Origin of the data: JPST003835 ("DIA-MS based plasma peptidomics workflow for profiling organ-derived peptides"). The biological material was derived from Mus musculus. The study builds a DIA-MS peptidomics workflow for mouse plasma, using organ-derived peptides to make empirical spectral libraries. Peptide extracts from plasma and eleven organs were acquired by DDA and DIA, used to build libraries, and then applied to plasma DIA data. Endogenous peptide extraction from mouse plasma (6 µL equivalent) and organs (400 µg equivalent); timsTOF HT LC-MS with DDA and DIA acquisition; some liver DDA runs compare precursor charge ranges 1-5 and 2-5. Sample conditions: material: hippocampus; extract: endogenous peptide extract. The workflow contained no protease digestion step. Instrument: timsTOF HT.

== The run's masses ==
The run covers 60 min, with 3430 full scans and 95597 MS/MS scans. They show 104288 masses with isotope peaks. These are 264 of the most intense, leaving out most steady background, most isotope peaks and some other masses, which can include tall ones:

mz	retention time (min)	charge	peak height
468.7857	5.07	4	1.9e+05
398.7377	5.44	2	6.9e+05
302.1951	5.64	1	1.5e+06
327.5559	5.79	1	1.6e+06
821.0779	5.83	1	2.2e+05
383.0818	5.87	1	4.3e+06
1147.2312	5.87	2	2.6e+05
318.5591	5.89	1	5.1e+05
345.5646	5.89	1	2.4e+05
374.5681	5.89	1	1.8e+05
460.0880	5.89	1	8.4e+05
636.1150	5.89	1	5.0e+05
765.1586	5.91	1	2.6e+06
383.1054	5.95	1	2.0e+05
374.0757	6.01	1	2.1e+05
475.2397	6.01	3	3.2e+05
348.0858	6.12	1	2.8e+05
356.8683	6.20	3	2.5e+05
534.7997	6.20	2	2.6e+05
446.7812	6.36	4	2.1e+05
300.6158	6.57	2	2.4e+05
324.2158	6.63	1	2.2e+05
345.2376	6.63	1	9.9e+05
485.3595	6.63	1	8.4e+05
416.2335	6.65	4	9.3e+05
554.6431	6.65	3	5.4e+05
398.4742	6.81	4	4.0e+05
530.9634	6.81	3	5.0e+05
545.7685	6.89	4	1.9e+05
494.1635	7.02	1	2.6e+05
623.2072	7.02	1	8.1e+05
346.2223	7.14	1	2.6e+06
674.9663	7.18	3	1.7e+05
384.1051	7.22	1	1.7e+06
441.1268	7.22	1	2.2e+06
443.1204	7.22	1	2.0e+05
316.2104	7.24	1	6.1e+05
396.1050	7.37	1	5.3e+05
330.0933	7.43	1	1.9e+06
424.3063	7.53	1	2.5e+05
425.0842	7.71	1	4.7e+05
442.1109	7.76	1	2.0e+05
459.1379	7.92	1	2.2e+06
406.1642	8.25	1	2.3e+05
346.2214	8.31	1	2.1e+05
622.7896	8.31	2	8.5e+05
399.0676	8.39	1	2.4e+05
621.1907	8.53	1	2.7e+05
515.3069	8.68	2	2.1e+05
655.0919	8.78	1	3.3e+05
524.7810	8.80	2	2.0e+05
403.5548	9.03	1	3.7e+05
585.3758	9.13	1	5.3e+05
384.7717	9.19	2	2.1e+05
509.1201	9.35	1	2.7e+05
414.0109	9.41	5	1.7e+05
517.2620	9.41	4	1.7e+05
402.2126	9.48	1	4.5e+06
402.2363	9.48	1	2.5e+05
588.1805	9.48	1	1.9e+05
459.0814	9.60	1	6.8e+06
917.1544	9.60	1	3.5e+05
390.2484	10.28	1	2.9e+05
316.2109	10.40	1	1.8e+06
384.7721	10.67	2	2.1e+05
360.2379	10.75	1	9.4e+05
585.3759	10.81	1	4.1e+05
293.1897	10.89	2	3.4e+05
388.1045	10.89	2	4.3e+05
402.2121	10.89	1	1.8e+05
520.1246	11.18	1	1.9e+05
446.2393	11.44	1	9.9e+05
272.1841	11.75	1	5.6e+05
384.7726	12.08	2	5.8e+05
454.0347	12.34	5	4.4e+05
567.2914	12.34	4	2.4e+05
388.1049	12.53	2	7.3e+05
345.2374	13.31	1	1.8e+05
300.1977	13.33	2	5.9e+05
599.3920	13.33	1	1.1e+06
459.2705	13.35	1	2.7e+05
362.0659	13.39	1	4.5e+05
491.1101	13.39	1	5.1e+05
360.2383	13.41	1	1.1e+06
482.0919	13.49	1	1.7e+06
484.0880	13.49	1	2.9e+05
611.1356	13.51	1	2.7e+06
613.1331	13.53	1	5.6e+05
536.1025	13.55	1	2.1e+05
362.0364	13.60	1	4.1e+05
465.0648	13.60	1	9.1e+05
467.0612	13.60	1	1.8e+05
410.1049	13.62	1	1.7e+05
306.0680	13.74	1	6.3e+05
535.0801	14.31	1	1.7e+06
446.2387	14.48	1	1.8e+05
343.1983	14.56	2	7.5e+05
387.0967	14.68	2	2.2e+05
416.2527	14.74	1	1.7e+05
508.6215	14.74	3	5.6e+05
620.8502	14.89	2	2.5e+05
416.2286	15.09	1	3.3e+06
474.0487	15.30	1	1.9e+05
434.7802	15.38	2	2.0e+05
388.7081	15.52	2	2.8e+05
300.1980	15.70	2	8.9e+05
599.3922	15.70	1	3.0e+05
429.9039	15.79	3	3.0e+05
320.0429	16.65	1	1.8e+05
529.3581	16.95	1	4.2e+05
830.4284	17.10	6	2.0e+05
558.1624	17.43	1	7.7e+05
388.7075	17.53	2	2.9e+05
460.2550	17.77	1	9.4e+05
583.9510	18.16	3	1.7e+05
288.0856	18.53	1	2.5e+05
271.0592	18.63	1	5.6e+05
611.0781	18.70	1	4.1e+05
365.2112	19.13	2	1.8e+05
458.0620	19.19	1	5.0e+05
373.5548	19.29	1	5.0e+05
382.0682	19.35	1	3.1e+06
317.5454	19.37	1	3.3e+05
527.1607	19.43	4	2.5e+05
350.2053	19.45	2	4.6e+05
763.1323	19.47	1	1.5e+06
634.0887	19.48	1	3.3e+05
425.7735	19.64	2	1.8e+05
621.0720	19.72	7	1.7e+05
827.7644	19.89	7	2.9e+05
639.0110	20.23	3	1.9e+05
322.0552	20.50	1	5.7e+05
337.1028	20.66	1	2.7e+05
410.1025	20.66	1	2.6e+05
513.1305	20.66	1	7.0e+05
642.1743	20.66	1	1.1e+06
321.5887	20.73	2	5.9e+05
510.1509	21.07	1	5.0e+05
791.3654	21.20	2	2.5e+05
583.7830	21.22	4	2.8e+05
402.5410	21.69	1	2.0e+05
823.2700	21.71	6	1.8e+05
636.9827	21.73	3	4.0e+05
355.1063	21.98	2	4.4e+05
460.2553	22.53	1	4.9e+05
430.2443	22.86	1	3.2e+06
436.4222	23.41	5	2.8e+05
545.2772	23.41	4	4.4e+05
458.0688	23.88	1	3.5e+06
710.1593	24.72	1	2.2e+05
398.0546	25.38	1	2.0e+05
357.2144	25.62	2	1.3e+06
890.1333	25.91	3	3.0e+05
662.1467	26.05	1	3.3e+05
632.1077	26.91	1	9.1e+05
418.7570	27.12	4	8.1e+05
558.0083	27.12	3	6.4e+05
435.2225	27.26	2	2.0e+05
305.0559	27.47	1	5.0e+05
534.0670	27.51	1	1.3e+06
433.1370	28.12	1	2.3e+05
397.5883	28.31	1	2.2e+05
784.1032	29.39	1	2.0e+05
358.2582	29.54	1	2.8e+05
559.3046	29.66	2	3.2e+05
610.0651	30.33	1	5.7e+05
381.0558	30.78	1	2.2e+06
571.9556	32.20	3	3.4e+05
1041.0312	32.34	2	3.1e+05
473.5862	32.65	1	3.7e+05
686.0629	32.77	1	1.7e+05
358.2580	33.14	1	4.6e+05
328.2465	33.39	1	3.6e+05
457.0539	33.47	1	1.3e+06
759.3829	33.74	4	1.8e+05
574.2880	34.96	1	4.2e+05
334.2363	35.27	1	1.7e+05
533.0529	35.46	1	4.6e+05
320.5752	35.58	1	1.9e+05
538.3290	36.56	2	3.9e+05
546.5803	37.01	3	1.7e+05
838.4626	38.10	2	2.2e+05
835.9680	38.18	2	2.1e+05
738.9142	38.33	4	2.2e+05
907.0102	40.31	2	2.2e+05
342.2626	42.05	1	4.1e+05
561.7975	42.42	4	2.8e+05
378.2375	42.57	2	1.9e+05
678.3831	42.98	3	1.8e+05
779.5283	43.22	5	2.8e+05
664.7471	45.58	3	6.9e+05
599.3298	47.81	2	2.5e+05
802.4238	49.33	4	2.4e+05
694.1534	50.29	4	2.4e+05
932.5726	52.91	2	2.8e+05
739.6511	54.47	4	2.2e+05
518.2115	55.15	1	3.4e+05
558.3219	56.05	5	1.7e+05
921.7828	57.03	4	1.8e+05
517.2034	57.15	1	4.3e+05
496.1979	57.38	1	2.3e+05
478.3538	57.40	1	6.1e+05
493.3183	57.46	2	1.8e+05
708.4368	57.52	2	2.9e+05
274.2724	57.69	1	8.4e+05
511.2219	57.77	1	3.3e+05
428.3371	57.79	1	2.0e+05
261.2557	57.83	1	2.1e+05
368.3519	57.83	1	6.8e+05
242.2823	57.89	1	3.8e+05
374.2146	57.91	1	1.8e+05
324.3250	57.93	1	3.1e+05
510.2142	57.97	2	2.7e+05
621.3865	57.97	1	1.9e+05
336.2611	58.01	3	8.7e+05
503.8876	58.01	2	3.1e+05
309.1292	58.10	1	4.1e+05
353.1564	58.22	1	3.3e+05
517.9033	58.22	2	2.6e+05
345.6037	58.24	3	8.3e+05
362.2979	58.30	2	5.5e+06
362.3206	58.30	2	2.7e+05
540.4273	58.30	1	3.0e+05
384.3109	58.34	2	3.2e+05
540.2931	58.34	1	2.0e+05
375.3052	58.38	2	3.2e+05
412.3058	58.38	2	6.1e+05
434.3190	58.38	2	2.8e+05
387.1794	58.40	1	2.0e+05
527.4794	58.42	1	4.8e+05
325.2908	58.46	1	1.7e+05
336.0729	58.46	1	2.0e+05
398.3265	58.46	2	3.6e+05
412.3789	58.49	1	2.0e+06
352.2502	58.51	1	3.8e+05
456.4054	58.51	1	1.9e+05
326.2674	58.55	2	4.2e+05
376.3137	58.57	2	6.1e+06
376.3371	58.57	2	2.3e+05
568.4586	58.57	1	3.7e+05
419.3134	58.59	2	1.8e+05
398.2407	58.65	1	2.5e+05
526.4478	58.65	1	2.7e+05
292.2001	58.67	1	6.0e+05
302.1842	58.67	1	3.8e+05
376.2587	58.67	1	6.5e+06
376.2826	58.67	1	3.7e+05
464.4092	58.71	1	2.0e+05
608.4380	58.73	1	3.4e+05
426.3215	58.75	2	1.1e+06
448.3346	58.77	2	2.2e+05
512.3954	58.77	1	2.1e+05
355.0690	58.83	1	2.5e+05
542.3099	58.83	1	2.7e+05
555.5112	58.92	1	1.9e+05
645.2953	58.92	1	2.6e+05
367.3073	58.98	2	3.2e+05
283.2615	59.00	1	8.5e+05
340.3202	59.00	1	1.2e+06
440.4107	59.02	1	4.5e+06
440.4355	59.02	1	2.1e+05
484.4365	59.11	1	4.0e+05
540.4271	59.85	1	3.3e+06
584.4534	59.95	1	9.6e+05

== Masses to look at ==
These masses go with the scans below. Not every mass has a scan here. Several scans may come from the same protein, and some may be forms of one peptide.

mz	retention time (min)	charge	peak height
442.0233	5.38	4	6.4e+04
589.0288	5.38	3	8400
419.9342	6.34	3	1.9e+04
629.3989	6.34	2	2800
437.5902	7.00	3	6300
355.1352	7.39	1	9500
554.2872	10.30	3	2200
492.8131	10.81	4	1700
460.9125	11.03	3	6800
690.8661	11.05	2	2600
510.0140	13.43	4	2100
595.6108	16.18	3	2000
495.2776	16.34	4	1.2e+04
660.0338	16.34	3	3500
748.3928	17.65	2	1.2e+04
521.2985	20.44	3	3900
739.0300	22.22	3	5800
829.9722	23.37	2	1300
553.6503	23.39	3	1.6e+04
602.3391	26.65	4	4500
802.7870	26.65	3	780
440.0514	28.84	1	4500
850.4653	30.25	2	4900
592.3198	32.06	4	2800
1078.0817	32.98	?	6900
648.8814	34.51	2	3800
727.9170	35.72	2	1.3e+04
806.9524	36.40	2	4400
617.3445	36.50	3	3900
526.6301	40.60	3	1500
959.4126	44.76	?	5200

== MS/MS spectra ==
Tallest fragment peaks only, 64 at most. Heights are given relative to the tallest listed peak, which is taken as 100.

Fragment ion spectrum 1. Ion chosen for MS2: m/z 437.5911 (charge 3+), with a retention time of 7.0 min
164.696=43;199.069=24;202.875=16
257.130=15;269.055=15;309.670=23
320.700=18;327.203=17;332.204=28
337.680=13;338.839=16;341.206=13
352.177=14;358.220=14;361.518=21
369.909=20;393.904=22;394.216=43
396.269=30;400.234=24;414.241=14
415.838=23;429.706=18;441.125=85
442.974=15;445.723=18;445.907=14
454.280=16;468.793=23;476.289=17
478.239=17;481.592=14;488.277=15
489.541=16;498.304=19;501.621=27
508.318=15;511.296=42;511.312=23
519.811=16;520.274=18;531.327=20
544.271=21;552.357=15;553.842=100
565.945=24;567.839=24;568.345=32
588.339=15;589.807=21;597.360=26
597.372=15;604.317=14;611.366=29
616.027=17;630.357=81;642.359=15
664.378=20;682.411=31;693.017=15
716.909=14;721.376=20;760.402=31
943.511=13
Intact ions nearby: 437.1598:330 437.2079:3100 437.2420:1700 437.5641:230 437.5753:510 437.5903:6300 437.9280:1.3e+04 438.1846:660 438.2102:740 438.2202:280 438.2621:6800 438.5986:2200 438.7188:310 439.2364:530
Sequence: ARPVKEPRSLSA, 0.90
Annotated peaks:
mz,ion
332.204,b6-H2O(2+)
341.206,b6(2+)
511.296,b9(2+)
552.357,b5
567.839,b10(2+)
568.345,b10(2+) iso1
611.366,b11(2+)
630.357,y6
664.378,b6-NH3

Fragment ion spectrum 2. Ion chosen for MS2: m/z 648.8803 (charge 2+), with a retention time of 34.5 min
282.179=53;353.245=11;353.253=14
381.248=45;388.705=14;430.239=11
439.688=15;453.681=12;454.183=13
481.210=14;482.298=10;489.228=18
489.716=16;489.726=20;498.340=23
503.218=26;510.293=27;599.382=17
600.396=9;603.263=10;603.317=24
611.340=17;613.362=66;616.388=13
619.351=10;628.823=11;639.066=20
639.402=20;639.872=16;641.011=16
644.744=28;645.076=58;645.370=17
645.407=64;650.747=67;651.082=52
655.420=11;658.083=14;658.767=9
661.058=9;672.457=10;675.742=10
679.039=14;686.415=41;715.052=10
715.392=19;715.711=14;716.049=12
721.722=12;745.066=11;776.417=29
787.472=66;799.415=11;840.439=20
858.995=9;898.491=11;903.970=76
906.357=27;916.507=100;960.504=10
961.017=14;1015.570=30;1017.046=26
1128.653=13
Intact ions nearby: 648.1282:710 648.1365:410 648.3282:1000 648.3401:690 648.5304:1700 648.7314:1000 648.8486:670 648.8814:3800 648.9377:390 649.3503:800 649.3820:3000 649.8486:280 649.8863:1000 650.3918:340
Sequence: APLVETSTPLRL, 0.99
Annotated peaks:
mz,ion
282.179,b3
353.253,a4
381.248,b4
482.298,a5
498.340,y4
510.293,b5
599.382,y5
611.340,b6
613.362,y11(2+)
639.872,prec-H2O(2+)
686.415,y6
787.472,y7
799.415,b8
898.491,y8-H2O
916.507,y8
1015.570,y9
1128.653,y10

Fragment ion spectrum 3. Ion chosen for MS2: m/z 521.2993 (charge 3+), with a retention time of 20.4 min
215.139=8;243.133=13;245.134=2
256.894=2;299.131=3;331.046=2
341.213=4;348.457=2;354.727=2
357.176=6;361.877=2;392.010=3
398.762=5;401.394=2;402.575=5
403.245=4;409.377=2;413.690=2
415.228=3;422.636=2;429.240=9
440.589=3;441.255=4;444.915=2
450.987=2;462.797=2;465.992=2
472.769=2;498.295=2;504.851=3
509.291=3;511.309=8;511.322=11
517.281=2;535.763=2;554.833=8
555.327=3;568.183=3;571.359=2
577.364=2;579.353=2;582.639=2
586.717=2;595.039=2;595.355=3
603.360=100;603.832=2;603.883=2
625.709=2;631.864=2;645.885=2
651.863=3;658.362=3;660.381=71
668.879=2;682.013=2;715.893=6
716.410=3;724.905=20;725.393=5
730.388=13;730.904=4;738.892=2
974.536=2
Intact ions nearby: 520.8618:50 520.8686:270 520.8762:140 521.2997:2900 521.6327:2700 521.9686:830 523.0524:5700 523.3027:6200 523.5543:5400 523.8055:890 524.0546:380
Sequence: LENPSPQAPARRLL, 0.99
Annotated peaks:
mz,ion
215.139,a2
243.133,b2
354.727,y6-NH3(2+)
357.176,b3
398.762,y7(2+)
402.575,y11(3+)
440.589,y12(3+)
462.797,y8(2+)
511.322,y9(2+)
554.833,y10(2+)
603.360,y11(2+)
651.863,y12-NH3(2+)
660.381,y12(2+)
715.893,b13(2+)
724.905,y13(2+)

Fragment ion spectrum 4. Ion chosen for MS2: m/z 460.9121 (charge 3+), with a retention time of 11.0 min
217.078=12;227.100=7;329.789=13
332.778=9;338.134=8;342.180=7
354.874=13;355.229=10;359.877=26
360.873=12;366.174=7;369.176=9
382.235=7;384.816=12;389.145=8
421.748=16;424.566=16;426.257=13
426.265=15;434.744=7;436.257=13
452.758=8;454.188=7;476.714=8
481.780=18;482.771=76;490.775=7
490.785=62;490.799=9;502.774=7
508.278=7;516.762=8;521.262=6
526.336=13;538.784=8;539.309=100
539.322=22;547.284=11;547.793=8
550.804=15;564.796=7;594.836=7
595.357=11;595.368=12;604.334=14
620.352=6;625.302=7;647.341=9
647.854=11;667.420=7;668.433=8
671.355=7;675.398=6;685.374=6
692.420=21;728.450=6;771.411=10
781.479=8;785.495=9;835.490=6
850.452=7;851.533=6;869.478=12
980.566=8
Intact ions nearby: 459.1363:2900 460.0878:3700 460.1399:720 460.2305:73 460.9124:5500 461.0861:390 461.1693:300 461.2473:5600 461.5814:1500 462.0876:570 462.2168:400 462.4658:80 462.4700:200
Sequence: SSEPEAAPAPRRL, 0.90
Annotated peaks:
mz,ion
355.229,y6(2+)
359.877,y10(3+)
369.176,internal PEAA
382.235,y7-NH3(2+)
426.265,y8(2+)
481.780,y9-H2O(2+)
490.785,y9(2+)
539.309,y10(2+)
594.836,y11-H2O(2+)
595.368,y5-NH3
647.341,y12(2+)
692.420,y6-NH3
851.533,y8
980.566,y9

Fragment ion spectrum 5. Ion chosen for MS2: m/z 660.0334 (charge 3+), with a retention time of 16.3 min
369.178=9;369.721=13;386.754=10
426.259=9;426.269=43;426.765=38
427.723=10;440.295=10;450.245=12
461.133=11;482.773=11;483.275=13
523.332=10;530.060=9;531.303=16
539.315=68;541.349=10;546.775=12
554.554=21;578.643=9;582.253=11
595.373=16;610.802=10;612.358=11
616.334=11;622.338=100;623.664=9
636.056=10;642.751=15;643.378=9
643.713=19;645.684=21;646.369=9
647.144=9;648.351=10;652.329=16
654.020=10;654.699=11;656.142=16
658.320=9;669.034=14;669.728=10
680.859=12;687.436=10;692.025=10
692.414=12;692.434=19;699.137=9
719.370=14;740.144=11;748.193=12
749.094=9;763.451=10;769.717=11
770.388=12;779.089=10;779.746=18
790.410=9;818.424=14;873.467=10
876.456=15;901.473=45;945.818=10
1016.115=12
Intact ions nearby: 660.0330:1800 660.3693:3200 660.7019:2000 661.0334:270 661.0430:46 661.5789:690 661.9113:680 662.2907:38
Sequence: GRILTGSSEPEAAPAPRRL, 0.90
Annotated peaks:
mz,ion
369.178,internal PEAA
426.269,y8(2+)
440.295,b4
523.332,b5-H2O
539.315,y10(2+)
541.349,b5
595.373,y5-NH3
654.020,prec-H2O(3+)
692.414,y6-NH3
719.370,b15(2+)
763.451,y7-NH3
901.473,b9

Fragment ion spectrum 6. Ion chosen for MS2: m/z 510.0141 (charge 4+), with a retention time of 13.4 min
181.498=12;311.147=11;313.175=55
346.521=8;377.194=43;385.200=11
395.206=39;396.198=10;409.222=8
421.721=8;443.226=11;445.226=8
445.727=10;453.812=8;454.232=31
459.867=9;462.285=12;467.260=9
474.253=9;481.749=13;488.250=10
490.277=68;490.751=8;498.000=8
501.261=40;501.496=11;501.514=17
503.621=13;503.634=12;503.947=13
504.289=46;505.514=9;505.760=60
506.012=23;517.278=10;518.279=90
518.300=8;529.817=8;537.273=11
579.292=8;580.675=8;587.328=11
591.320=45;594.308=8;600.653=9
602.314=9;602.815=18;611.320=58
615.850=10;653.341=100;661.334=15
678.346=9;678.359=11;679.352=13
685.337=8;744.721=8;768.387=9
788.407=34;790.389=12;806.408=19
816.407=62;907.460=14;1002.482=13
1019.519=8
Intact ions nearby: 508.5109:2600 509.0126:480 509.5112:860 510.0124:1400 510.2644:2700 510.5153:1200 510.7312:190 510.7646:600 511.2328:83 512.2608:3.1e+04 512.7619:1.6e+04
Sequence: GYRIYYWKTQSSSKRN, 0.99
Annotated peaks:
mz,ion
377.194,b3
445.226,y8-H2O(2+)
454.232,y8(2+)
462.285,a4
490.277,b4
504.289,y4
505.514,prec-H2O(4+)
505.760,prec-NH3(4+)
506.012,prec-NH3(4+) iso1
518.279,y9(2+)
579.292,internal YWKT
591.320,y5
602.314,y10-H2O(2+)
611.320,y10(2+)
653.341,b5
678.359,y6
788.407,y7-H2O
806.408,y7
816.407,b6
907.460,y8
1002.482,b7

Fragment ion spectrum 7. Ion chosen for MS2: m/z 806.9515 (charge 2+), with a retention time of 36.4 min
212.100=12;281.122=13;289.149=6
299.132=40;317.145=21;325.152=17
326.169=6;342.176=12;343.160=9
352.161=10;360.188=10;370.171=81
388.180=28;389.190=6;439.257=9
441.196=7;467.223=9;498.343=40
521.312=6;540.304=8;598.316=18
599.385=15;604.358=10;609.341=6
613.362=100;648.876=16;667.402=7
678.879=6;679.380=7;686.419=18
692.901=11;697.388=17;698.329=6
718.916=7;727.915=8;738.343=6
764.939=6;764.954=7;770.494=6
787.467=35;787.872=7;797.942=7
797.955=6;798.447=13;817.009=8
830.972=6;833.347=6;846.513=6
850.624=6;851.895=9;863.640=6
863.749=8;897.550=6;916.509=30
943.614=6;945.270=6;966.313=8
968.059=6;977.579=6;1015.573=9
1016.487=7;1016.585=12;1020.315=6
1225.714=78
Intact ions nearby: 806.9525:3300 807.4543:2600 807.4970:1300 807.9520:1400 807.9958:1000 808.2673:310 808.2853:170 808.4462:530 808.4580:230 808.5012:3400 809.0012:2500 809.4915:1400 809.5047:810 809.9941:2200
Against scan 2, this peptide measures about 316.14 Da heavier. Recurring here: scan 2's y4, y5, y6, y7, y8, y9 and y11(2+). Moved by the same mass: scan 2's b3 to 598.316 (b7 here), b4 to 697.388 (b8 here).
Sequence: SAASAPLVETSTPLRL, 0.99
Annotated peaks:
mz,ion
212.100,b3-H2O
289.149,a4
299.132,b4-H2O
317.145,b4
360.188,a5
370.171,b5-H2O
388.180,b5
439.257,internal PLVE
467.223,b6-H2O
498.343,y4
540.304,internal PLVET
598.316,b7
599.385,y5
604.358,y11-H2O(2+)
613.362,y11(2+)
648.876,y12(2+)
679.380,b8-H2O
686.419,y6
697.388,b8
718.916,y14-H2O(2+)
727.915,y14(2+)
787.467,y7
797.942,prec-H2O(2+)
798.447,prec-H2O(2+) iso1
916.509,y8
1015.573,y9
1016.585,y9 iso1
1225.714,y11

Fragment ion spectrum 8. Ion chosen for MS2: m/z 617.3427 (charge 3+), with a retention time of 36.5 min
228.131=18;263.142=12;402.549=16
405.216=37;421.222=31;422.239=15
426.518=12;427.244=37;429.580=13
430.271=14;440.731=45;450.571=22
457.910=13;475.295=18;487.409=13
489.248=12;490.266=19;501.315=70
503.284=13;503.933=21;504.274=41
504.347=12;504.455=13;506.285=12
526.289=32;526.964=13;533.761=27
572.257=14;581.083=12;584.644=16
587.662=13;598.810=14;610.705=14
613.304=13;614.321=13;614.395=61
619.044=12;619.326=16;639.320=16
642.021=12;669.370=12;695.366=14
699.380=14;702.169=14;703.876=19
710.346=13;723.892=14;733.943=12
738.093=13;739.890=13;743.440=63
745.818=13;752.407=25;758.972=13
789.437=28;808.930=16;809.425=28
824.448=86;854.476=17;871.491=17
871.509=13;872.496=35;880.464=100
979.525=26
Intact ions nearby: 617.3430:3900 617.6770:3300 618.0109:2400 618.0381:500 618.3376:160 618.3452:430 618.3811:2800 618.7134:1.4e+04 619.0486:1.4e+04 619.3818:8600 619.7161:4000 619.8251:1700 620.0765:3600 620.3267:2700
Sequence: AVPRGEAAGAVQELARALA, 0.99
Annotated peaks:
mz,ion
405.216,b9(2+)
427.244,y8-H2O(2+)
430.271,y4
440.731,b10(2+)
490.266,b11(2+)
501.315,y5
614.395,y6
743.440,y7
752.407,b8
809.425,b9
824.448,b17(2+)
854.476,y8-NH3
871.491,y8
880.464,b10
979.525,b11

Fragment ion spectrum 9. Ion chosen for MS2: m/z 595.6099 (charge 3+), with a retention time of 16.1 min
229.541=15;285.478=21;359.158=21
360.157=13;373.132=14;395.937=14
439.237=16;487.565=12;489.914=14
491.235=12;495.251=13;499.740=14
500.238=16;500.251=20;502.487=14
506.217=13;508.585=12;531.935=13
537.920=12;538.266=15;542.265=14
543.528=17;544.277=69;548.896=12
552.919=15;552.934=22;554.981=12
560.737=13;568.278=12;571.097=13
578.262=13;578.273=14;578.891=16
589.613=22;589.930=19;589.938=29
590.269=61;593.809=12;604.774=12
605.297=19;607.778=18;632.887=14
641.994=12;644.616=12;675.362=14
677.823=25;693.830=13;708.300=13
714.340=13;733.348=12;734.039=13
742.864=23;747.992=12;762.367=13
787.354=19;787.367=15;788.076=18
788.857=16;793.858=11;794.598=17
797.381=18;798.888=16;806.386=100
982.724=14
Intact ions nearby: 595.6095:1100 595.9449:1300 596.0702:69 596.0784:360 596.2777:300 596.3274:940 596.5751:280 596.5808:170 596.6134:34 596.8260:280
Sequence: [+42.0106]-MEKFYKENEGKPEN, 0.99
Annotated peaks:
mz,ion
359.158,y3
439.237,internal KFY
499.740,b7(2+)
500.238,b7(2+) iso1
544.277,y5
568.278,internal EKFY
578.262,b4
589.613,prec-H2O(3+)
589.938,prec-NH3(3+)
590.269,prec-NH3(3+) iso1
677.823,y11(2+)
733.348,y12-NH3(2+)
762.367,b12(2+)
787.354,y7
797.381,y13-H2O(2+)
806.386,y13(2+)

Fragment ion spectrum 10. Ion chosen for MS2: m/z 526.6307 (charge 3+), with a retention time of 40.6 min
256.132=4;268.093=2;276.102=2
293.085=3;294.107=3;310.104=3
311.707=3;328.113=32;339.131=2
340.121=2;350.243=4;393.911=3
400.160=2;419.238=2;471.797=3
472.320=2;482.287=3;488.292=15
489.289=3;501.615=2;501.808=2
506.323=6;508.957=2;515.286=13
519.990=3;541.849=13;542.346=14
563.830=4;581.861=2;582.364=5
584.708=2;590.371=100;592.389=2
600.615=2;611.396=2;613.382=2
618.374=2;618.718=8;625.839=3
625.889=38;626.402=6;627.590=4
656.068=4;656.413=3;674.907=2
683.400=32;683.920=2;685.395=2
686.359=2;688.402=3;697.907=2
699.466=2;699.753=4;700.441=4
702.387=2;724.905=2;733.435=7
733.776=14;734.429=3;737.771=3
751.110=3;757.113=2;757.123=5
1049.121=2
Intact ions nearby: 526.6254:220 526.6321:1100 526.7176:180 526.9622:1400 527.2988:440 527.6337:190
Sequence: DPDAPAAQLARALLR, 0.99
Annotated peaks:
mz,ion
310.104,b3-H2O
328.113,b3
472.320,y4
488.292,y14(3+)
506.323,y9(2+)
541.849,y10(2+)
542.346,y10(2+) iso1
581.861,y11-NH3(2+)
590.371,y11(2+)
611.396,y5-NH3
625.889,y12(2+)
683.400,y13(2+)
699.466,y6
702.387,b14(2+)

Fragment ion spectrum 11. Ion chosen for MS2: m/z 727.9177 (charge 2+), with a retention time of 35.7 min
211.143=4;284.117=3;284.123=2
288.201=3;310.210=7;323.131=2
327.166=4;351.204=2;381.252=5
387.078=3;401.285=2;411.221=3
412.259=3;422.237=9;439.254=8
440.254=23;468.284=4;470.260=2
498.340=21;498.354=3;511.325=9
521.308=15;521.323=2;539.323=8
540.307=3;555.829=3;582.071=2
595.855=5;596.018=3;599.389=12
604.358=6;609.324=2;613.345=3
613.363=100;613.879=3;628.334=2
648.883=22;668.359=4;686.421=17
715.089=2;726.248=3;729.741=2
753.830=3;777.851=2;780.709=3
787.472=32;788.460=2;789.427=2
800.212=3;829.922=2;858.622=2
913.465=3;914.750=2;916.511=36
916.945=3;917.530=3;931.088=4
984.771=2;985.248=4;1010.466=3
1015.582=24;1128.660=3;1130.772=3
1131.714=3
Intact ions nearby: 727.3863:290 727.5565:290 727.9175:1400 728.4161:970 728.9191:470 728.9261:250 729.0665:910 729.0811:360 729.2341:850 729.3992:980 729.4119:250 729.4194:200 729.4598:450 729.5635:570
Relative to scan 7, the neutral mass is about 158.07 Da lighter. The peaks in common include scan 7's y4, y5, y6, y7, y8, y9, y11(2+) and y12(2+). Shifted by that mass: scan 7's b7 to 440.254 (b5 here), b8 to 539.323 (b6 here).
Sequence: ASAPLVETSTPLRL, 0.99
Annotated peaks:
mz,ion
211.143,internal PL
288.201,y2
310.210,internal PLV
327.166,b4
381.252,internal APLV
401.285,y3
412.259,a5
422.237,b5-H2O
439.254,internal PLVE
440.254,b5
498.340,y4
511.325,a6
521.308,b6-H2O
539.323,b6
540.307,internal PLVET
555.829,y10-H2O(2+)
599.389,y5
604.358,y11-H2O(2+)
613.363,y11(2+)
648.883,y12(2+)
668.359,b7
686.421,y6
787.472,y7
916.511,y8
1015.582,y9
1128.660,y10

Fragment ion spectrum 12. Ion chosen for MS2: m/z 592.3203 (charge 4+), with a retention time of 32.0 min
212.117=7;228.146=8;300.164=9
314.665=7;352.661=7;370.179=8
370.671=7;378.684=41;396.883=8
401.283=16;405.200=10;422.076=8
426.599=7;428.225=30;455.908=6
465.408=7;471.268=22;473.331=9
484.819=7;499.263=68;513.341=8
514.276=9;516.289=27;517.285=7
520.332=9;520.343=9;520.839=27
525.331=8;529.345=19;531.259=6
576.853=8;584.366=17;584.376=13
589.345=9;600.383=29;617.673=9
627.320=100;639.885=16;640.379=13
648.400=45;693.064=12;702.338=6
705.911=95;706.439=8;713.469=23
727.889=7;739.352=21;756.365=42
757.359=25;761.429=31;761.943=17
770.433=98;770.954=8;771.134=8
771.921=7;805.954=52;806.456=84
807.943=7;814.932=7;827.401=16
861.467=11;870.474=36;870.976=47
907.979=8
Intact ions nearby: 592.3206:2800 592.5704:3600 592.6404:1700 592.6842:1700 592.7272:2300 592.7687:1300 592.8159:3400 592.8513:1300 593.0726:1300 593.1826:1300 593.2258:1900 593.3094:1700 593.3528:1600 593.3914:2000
Sequence: ARAEAQEAEDQQARVLAQLLR, 0.99
Annotated peaks:
mz,ion
228.146,b2
378.684,b7(2+)
401.283,y3
405.200,b8-H2O(2+)
428.225,b4
471.268,a5
484.819,y8(2+)
499.263,b5
520.343,y9(2+)
529.345,y4
584.366,y10(2+)
600.383,y5
627.320,b6
639.885,y11-NH3(2+)
648.400,y11(2+)
705.911,y12(2+)
713.469,y6
756.365,b7
761.429,y13-H2O(2+)
770.433,y13(2+)
805.954,y14(2+)
806.456,y14(2+) iso1
827.401,b8
861.467,y15-H2O(2+)
870.474,y15(2+)
870.976,y15(2+) iso1

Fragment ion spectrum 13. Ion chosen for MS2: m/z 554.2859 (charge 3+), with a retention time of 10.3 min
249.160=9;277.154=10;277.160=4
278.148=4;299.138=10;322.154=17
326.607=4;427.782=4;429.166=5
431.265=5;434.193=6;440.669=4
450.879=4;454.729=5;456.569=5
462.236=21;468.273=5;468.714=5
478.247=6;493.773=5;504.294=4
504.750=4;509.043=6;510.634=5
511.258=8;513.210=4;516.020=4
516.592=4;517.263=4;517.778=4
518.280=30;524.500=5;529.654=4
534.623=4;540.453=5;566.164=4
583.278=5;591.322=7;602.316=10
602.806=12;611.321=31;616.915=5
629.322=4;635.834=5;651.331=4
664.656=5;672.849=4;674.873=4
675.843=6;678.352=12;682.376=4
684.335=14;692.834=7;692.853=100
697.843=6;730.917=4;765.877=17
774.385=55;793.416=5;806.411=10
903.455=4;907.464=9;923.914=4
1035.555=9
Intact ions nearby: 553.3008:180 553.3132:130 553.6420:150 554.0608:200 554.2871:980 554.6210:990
Relative to scan 6, the neutral mass is about 376.19 Da lighter. Recurring here: that scan's y4, y5, y6, y7, y8, y9(2+) and y10(2+). Shifted by that mass: scan 6's b5 to 277.154 (b2 here).
Sequence: IYYWKTQSSSKRN, 0.99
Annotated peaks:
mz,ion
249.160,a2
277.154,b2
462.236,y11(3+)
478.247,internal YWK
504.294,y4
513.210,internal YYW
516.592,y12(3+)
518.280,y9(2+)
591.322,y5
602.316,y10-H2O(2+)
602.806,y10-NH3(2+)
611.321,y10(2+)
678.352,y6
684.335,y11-NH3(2+)
692.853,y11(2+)
765.877,y12-NH3(2+)
774.385,y12(2+)
806.411,y7
907.464,y8
1035.555,y9

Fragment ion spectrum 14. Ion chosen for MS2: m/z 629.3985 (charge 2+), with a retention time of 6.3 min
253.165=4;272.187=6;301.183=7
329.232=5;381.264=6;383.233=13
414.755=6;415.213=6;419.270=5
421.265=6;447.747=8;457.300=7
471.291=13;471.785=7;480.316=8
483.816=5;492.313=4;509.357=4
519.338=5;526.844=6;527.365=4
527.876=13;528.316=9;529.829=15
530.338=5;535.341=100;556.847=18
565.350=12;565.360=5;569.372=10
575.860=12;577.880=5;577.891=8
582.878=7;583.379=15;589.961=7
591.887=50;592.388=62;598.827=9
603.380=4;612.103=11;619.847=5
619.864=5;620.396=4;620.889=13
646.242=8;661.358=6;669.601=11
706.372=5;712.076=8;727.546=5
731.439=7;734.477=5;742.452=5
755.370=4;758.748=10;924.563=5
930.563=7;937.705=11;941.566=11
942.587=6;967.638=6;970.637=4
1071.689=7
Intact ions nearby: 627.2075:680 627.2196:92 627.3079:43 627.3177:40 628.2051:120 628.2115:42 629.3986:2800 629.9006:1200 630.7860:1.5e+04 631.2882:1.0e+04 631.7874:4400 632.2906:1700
Sequence: KAKAKELATKLG, 0.99
Annotated peaks:
mz,ion
381.264,b4-H2O
421.265,y8-H2O(2+)
471.291,b9(2+)
509.357,b5-H2O
527.365,b5
529.829,y10(2+)
535.341,b10(2+)
565.350,y11(2+)
582.878,b11-H2O(2+)
591.887,b11(2+)
592.388,b11(2+) iso1
620.396,prec-H2O(2+)
620.889,prec-NH3(2+)
731.439,y7
924.563,b9-NH3
930.563,y9
941.566,b9

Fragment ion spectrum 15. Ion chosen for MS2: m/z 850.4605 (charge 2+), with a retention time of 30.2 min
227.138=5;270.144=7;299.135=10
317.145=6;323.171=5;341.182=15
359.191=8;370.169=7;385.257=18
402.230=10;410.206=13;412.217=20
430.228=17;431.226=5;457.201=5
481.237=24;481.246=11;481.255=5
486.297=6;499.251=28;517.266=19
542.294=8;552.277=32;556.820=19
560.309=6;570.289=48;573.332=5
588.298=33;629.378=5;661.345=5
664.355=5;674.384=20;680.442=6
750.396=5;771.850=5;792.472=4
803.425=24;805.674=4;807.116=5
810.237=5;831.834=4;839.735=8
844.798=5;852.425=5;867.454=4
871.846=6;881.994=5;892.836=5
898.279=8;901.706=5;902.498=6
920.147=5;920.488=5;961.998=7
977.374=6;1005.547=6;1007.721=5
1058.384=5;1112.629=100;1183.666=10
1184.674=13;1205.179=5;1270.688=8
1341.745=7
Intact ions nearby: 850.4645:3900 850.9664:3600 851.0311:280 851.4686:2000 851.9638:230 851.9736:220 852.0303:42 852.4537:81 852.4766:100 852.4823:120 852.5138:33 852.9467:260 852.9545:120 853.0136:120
Sequence: SLSAASAPLVETSTPLR, 0.99
Annotated peaks:
mz,ion
270.144,b3-H2O
317.145,internal SAAS
341.182,b4-H2O
359.191,b4
385.257,y3
412.217,b5-H2O
430.228,b5
486.297,y4
499.251,b6-H2O
517.266,b6
556.820,y10(2+)
570.289,b7-H2O
573.332,y5
588.298,b7
674.384,y6
750.396,y15(2+)
803.425,y7
902.498,y8
1112.629,y10
1183.666,y11
1184.674,y11 iso1
1270.688,y12
1341.745,y13

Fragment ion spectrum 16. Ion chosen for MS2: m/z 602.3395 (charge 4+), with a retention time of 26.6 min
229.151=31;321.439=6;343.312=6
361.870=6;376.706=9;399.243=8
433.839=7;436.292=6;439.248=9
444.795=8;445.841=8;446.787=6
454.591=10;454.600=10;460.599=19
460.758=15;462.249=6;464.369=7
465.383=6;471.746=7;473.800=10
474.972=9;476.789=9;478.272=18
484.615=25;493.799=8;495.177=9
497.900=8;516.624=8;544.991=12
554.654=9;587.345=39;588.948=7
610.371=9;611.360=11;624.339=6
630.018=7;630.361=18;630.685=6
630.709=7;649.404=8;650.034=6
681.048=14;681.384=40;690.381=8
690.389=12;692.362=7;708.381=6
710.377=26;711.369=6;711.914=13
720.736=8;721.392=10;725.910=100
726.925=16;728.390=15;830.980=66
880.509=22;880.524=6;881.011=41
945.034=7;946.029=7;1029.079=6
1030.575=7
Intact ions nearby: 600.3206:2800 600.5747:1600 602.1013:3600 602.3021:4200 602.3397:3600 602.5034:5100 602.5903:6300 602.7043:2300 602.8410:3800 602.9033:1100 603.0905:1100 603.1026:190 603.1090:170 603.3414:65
Sequence: RPVKEPRSLSAASAPLVETSTPL, 0.90
Annotated peaks:
mz,ion
229.151,y2
460.599,b13(3+)
516.624,b15(3+)
587.345,b17(3+)
610.371,b5
611.360,b11(2+)
630.361,b18(3+)
681.384,b13-H2O(2+)
690.389,b13(2+)
725.910,b14(2+)
728.390,y7-H2O
830.980,b16(2+)
880.509,b17(2+)
881.011,b17(2+) iso1
945.034,b18(2+)
1030.575,b20-NH3(2+)

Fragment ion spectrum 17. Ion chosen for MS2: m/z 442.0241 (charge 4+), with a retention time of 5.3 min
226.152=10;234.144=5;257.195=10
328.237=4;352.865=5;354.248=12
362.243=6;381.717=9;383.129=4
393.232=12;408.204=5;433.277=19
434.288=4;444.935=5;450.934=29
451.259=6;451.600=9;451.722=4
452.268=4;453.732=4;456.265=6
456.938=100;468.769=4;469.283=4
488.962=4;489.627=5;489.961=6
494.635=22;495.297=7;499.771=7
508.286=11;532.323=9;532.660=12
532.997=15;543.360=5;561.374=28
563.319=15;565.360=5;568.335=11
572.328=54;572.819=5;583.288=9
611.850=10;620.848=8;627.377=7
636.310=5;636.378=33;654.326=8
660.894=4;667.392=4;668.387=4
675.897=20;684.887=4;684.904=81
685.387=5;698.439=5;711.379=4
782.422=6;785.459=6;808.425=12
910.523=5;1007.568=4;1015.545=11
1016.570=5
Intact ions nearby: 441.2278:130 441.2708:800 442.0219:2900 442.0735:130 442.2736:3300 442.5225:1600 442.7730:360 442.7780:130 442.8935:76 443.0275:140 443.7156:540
Sequence: AVLLPKKTESHKAKSK, 0.99
Annotated peaks:
mz,ion
234.144,y2
257.195,internal KK
328.237,internal KAK
354.248,internal PKK
362.243,y3
393.232,y7(2+)
433.277,y4
444.935,b12(3+)
456.938,y12(3+)
494.635,y13(3+)
499.771,y9-NH3(2+)
508.286,y9(2+)
532.323,y14(3+)
532.660,y14(3+) iso1
532.997,y14(3+) iso2
543.360,y5-H2O
561.374,y5
563.319,y10-H2O(2+)
565.360,y15(3+)
572.328,y10(2+)
627.377,y11-H2O(2+)
636.378,y11(2+)
675.897,y12-H2O(2+)
684.904,y12(2+)
698.439,y6
785.459,y7
1015.545,y9

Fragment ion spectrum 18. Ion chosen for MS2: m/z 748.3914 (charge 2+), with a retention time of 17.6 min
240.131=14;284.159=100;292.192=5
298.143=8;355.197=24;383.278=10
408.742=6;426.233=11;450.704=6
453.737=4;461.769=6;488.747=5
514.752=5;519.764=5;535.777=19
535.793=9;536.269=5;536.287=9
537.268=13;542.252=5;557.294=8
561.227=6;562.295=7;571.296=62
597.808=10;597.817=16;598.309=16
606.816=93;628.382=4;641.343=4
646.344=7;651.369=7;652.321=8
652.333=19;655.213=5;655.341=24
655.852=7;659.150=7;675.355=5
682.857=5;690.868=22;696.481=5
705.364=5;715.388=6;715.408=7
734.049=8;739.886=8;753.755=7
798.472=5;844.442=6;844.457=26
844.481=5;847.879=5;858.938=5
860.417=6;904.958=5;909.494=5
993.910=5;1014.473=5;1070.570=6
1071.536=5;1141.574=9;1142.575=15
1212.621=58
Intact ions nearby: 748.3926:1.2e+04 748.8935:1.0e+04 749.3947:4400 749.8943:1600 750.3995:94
Sequence: RILTGSSEPEAAPAP, 0.99
Annotated peaks:
mz,ion
284.159,y3
355.197,y4
383.278,b3
426.233,y5
535.777,b10(2+)
537.268,y6-H2O
562.295,b11-H2O(2+)
571.296,b11(2+)
597.808,b12-H2O(2+)
598.309,b12-NH3(2+)
606.816,b12(2+)
628.382,b6
646.344,b13-H2O(2+)
652.333,y7
655.341,b13(2+)
690.868,b14(2+)
715.408,b7
739.886,prec-NH3(2+)
844.457,b8
1141.574,b11
1212.621,b12

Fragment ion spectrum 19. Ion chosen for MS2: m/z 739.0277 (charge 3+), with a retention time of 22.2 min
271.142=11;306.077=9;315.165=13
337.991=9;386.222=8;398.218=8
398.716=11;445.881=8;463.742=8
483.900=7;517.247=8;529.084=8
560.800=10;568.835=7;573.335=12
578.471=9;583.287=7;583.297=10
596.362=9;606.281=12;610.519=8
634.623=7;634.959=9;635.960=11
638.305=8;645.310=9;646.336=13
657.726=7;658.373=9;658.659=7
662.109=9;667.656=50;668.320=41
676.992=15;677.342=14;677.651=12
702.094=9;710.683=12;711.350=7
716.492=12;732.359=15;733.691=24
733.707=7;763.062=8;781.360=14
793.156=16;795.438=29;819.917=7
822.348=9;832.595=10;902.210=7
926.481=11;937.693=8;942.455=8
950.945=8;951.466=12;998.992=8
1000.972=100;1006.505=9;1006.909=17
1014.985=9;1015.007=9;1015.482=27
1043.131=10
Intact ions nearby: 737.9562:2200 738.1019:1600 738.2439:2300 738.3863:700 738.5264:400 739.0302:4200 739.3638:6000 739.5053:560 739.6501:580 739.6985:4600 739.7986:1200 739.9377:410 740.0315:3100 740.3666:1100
Sequence: SVQAMRTQMQQMHGRMVPV, 0.90
Annotated peaks:
mz,ion
315.165,b3
398.218,y7(2+)
463.742,y8(2+)
517.247,b5
583.287,y10-NH3(2+)
645.310,b11(2+)
658.373,y6
795.438,y7
926.481,y8
942.455,y16-NH3(2+)
950.945,y16(2+)
1000.972,b17(2+)
1014.985,y17(2+)
1015.482,b9-H2O

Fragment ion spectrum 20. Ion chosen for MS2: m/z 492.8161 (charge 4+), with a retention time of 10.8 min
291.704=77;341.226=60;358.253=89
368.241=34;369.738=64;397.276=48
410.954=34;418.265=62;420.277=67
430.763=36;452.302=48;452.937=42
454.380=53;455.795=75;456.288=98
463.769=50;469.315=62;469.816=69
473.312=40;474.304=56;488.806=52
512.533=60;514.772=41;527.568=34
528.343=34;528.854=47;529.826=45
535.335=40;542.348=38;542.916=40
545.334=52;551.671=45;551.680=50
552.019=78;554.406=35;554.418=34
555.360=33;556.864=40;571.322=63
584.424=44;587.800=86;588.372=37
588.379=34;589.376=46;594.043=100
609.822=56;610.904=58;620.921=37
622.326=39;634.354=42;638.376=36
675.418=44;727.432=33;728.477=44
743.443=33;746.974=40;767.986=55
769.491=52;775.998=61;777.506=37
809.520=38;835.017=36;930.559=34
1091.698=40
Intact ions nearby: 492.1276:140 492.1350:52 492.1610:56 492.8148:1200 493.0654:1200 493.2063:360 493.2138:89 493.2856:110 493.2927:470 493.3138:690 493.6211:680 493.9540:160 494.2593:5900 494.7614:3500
Sequence: RIAKLEKAKAKELATKLG, 0.99
Annotated peaks:
mz,ion
291.704,b5(2+)
341.226,b3
418.265,y4
420.277,b7(2+)
452.302,b4-NH3
455.795,b8(2+)
456.288,b12(3+)
529.826,y10(2+)
555.360,b10(2+)
594.043,b16(3+)
675.418,b12-NH3(2+)
775.998,b14(2+)
930.559,y9
1091.698,b10-H2O

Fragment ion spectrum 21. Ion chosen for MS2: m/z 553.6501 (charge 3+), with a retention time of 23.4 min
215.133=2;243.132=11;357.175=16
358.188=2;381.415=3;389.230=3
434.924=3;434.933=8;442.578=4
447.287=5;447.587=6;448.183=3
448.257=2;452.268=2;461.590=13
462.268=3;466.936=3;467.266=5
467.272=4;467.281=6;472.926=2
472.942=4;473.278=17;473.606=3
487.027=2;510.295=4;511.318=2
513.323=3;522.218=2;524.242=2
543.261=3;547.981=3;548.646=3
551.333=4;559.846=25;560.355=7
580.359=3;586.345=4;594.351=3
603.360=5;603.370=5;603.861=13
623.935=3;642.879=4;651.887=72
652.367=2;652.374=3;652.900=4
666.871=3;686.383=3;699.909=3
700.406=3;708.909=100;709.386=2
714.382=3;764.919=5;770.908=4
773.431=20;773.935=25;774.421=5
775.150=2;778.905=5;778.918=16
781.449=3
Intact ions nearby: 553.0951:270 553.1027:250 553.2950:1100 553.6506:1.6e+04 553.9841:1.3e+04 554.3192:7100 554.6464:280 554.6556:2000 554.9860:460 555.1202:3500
Against scan 3, the neutral mass is about 97.05 Da heavier. The peaks in common include that scan's b2 and b3. Moved by the same mass, divided by the ion's charge: that scan's y7(2+) to 447.287 (y8(2+) here), y8(2+) to 511.318 (y9(2+) here), y9(2+) to 559.846 (y10(2+) here), y10(2+) to 603.360 (y11(2+) here), y11(2+) to 651.887 (y12(2+) here).
Sequence: LENPSPQAPARRLLP, 0.99
Annotated peaks:
mz,ion
243.132,b2
357.175,b3
434.924,y12(3+)
447.287,y8(2+)
472.942,y13(3+)
511.318,y9(2+)
524.242,b5-NH3
547.981,prec-NH3(3+)
551.333,y10-NH3(2+)
559.846,y10(2+)
594.351,y11-H2O(2+)
603.360,y11(2+)
642.879,y12-H2O(2+)
651.887,y12(2+)
699.909,y13-H2O(2+)
700.406,y13-H2O(2+) iso1
708.909,y13(2+)
764.919,y14-NH3(2+)
773.431,y14(2+)
773.935,y14(2+) iso1

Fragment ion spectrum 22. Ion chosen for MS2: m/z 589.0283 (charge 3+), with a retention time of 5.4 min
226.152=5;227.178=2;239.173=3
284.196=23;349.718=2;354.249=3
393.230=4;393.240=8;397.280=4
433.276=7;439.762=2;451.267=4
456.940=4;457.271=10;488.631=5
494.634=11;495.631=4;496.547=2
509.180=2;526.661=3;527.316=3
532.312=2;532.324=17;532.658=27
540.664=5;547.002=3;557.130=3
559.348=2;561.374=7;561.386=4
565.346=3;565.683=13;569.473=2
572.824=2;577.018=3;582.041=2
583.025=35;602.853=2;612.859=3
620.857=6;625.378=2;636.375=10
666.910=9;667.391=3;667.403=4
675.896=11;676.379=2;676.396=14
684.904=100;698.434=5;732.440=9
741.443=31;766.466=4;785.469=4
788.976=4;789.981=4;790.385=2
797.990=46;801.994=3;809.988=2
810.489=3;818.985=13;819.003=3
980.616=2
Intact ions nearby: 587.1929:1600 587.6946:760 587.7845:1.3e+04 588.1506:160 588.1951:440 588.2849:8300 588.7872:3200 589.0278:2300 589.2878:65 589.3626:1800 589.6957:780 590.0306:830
Same neutral mass as scan 17, at another charge and at about the same time. Shared peaks include scan 17's y6, y7, y7(2+), y11(2+), y12(2+), y13(3+), y14(3+) and y15(3+).
Sequence: AVLLPKKTESHKAKSK, 0.99
Annotated peaks:
mz,ion
284.196,b3
349.718,y6(2+)
354.249,internal PKK
393.230,y7(2+)
397.280,b4
433.276,y4
494.634,y13(3+)
532.324,y14(3+)
532.658,y14(3+) iso1
561.374,y5
565.346,y15(3+)
583.025,prec-H2O(3+)
602.853,b11(2+)
636.375,y11(2+)
666.910,b12(2+)
675.896,y12-H2O(2+)
676.396,y12-NH3(2+)
684.904,y12(2+)
698.434,y6
732.440,y13-H2O(2+)
741.443,y13(2+)
766.466,b14(2+)
785.469,y7
788.976,y14-H2O(2+)
797.990,y14(2+)
809.988,b15(2+)
810.489,b15(2+) iso1
980.616,b9

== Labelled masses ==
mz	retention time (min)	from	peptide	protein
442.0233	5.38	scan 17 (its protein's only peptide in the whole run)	AVLLPKKTESHKAKSK	H2ac20 (rests on one peptide)
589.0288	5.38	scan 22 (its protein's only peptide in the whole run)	AVLLPKKTESHKAKSK	H2ac20 (rests on one peptide)
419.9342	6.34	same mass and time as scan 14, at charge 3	KAKAKELATKLG	Rpl7a
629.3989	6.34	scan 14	KAKAKELATKLG	Rpl7a
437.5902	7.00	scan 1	ARPVKEPRSLSA	Pcsk1n
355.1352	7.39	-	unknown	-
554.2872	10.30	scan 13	IYYWKTQSSSKRN	Nrcam
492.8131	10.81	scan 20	RIAKLEKAKAKELATKLG	Rpl7a
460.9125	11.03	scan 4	SSEPEAAPAPRRL	Pcsk1n
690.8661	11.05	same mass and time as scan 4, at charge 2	SSEPEAAPAPRRL	Pcsk1n
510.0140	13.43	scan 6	GYRIYYWKTQSSSKRN	Nrcam
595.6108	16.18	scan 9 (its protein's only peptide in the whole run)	[+42.0106]-MEKFYKENEGKPEN	Tceal5 (rests on one peptide)
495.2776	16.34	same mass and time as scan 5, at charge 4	GRILTGSSEPEAAPAPRRL	Pcsk1n
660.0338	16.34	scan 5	GRILTGSSEPEAAPAPRRL	Pcsk1n
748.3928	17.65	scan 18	RILTGSSEPEAAPAP	Pcsk1n
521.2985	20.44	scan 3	LENPSPQAPARRLL	Pcsk1n
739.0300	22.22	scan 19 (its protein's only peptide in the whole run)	SVQAMRTQMQQMHGRMVPV	Epha4 (rests on one peptide)
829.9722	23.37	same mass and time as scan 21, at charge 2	LENPSPQAPARRLLP	Pcsk1n
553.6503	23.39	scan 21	LENPSPQAPARRLLP	Pcsk1n
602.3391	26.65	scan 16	RPVKEPRSLSAASAPLVETSTPL	Pcsk1n
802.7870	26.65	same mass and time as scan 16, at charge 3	RPVKEPRSLSAASAPLVETSTPL	Pcsk1n
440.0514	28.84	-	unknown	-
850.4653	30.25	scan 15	SLSAASAPLVETSTPLR	Pcsk1n
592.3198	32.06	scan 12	ARAEAQEAEDQQARVLAQLLR	Pcsk1n
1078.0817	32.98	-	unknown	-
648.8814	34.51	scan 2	APLVETSTPLRL	Pcsk1n
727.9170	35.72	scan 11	ASAPLVETSTPLRL	Pcsk1n
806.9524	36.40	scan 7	SAASAPLVETSTPLRL	Pcsk1n
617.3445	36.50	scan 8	AVPRGEAAGAVQELARALA	Pcsk1n
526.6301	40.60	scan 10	DPDAPAAQLARALLR	Pcsk1n
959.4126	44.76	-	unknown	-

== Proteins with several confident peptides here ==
- Scans 1, 2, 3, 4, 5, 7, 8, 10, 11, 12, 15, 16, 18 and 21: 14 peptides of ProSAAS (Pcsk1n, Q9QXV0). These scans cover residues 34-59, 62-80, 91-111, 128-142, 198-216 and 243-257 of its 258 residues.
- Scans 6 and 13: 2 peptides of Neuronal cell adhesion molecule (Nrcam, Q810U4). These scans cover residues 874-889 of its 1256 residues.
- Scans 14 and 20: 2 peptides of Large ribosomal subunit protein eL8 (Rpl7a, P12970). These scans cover residues 249-266 of its 266 residues.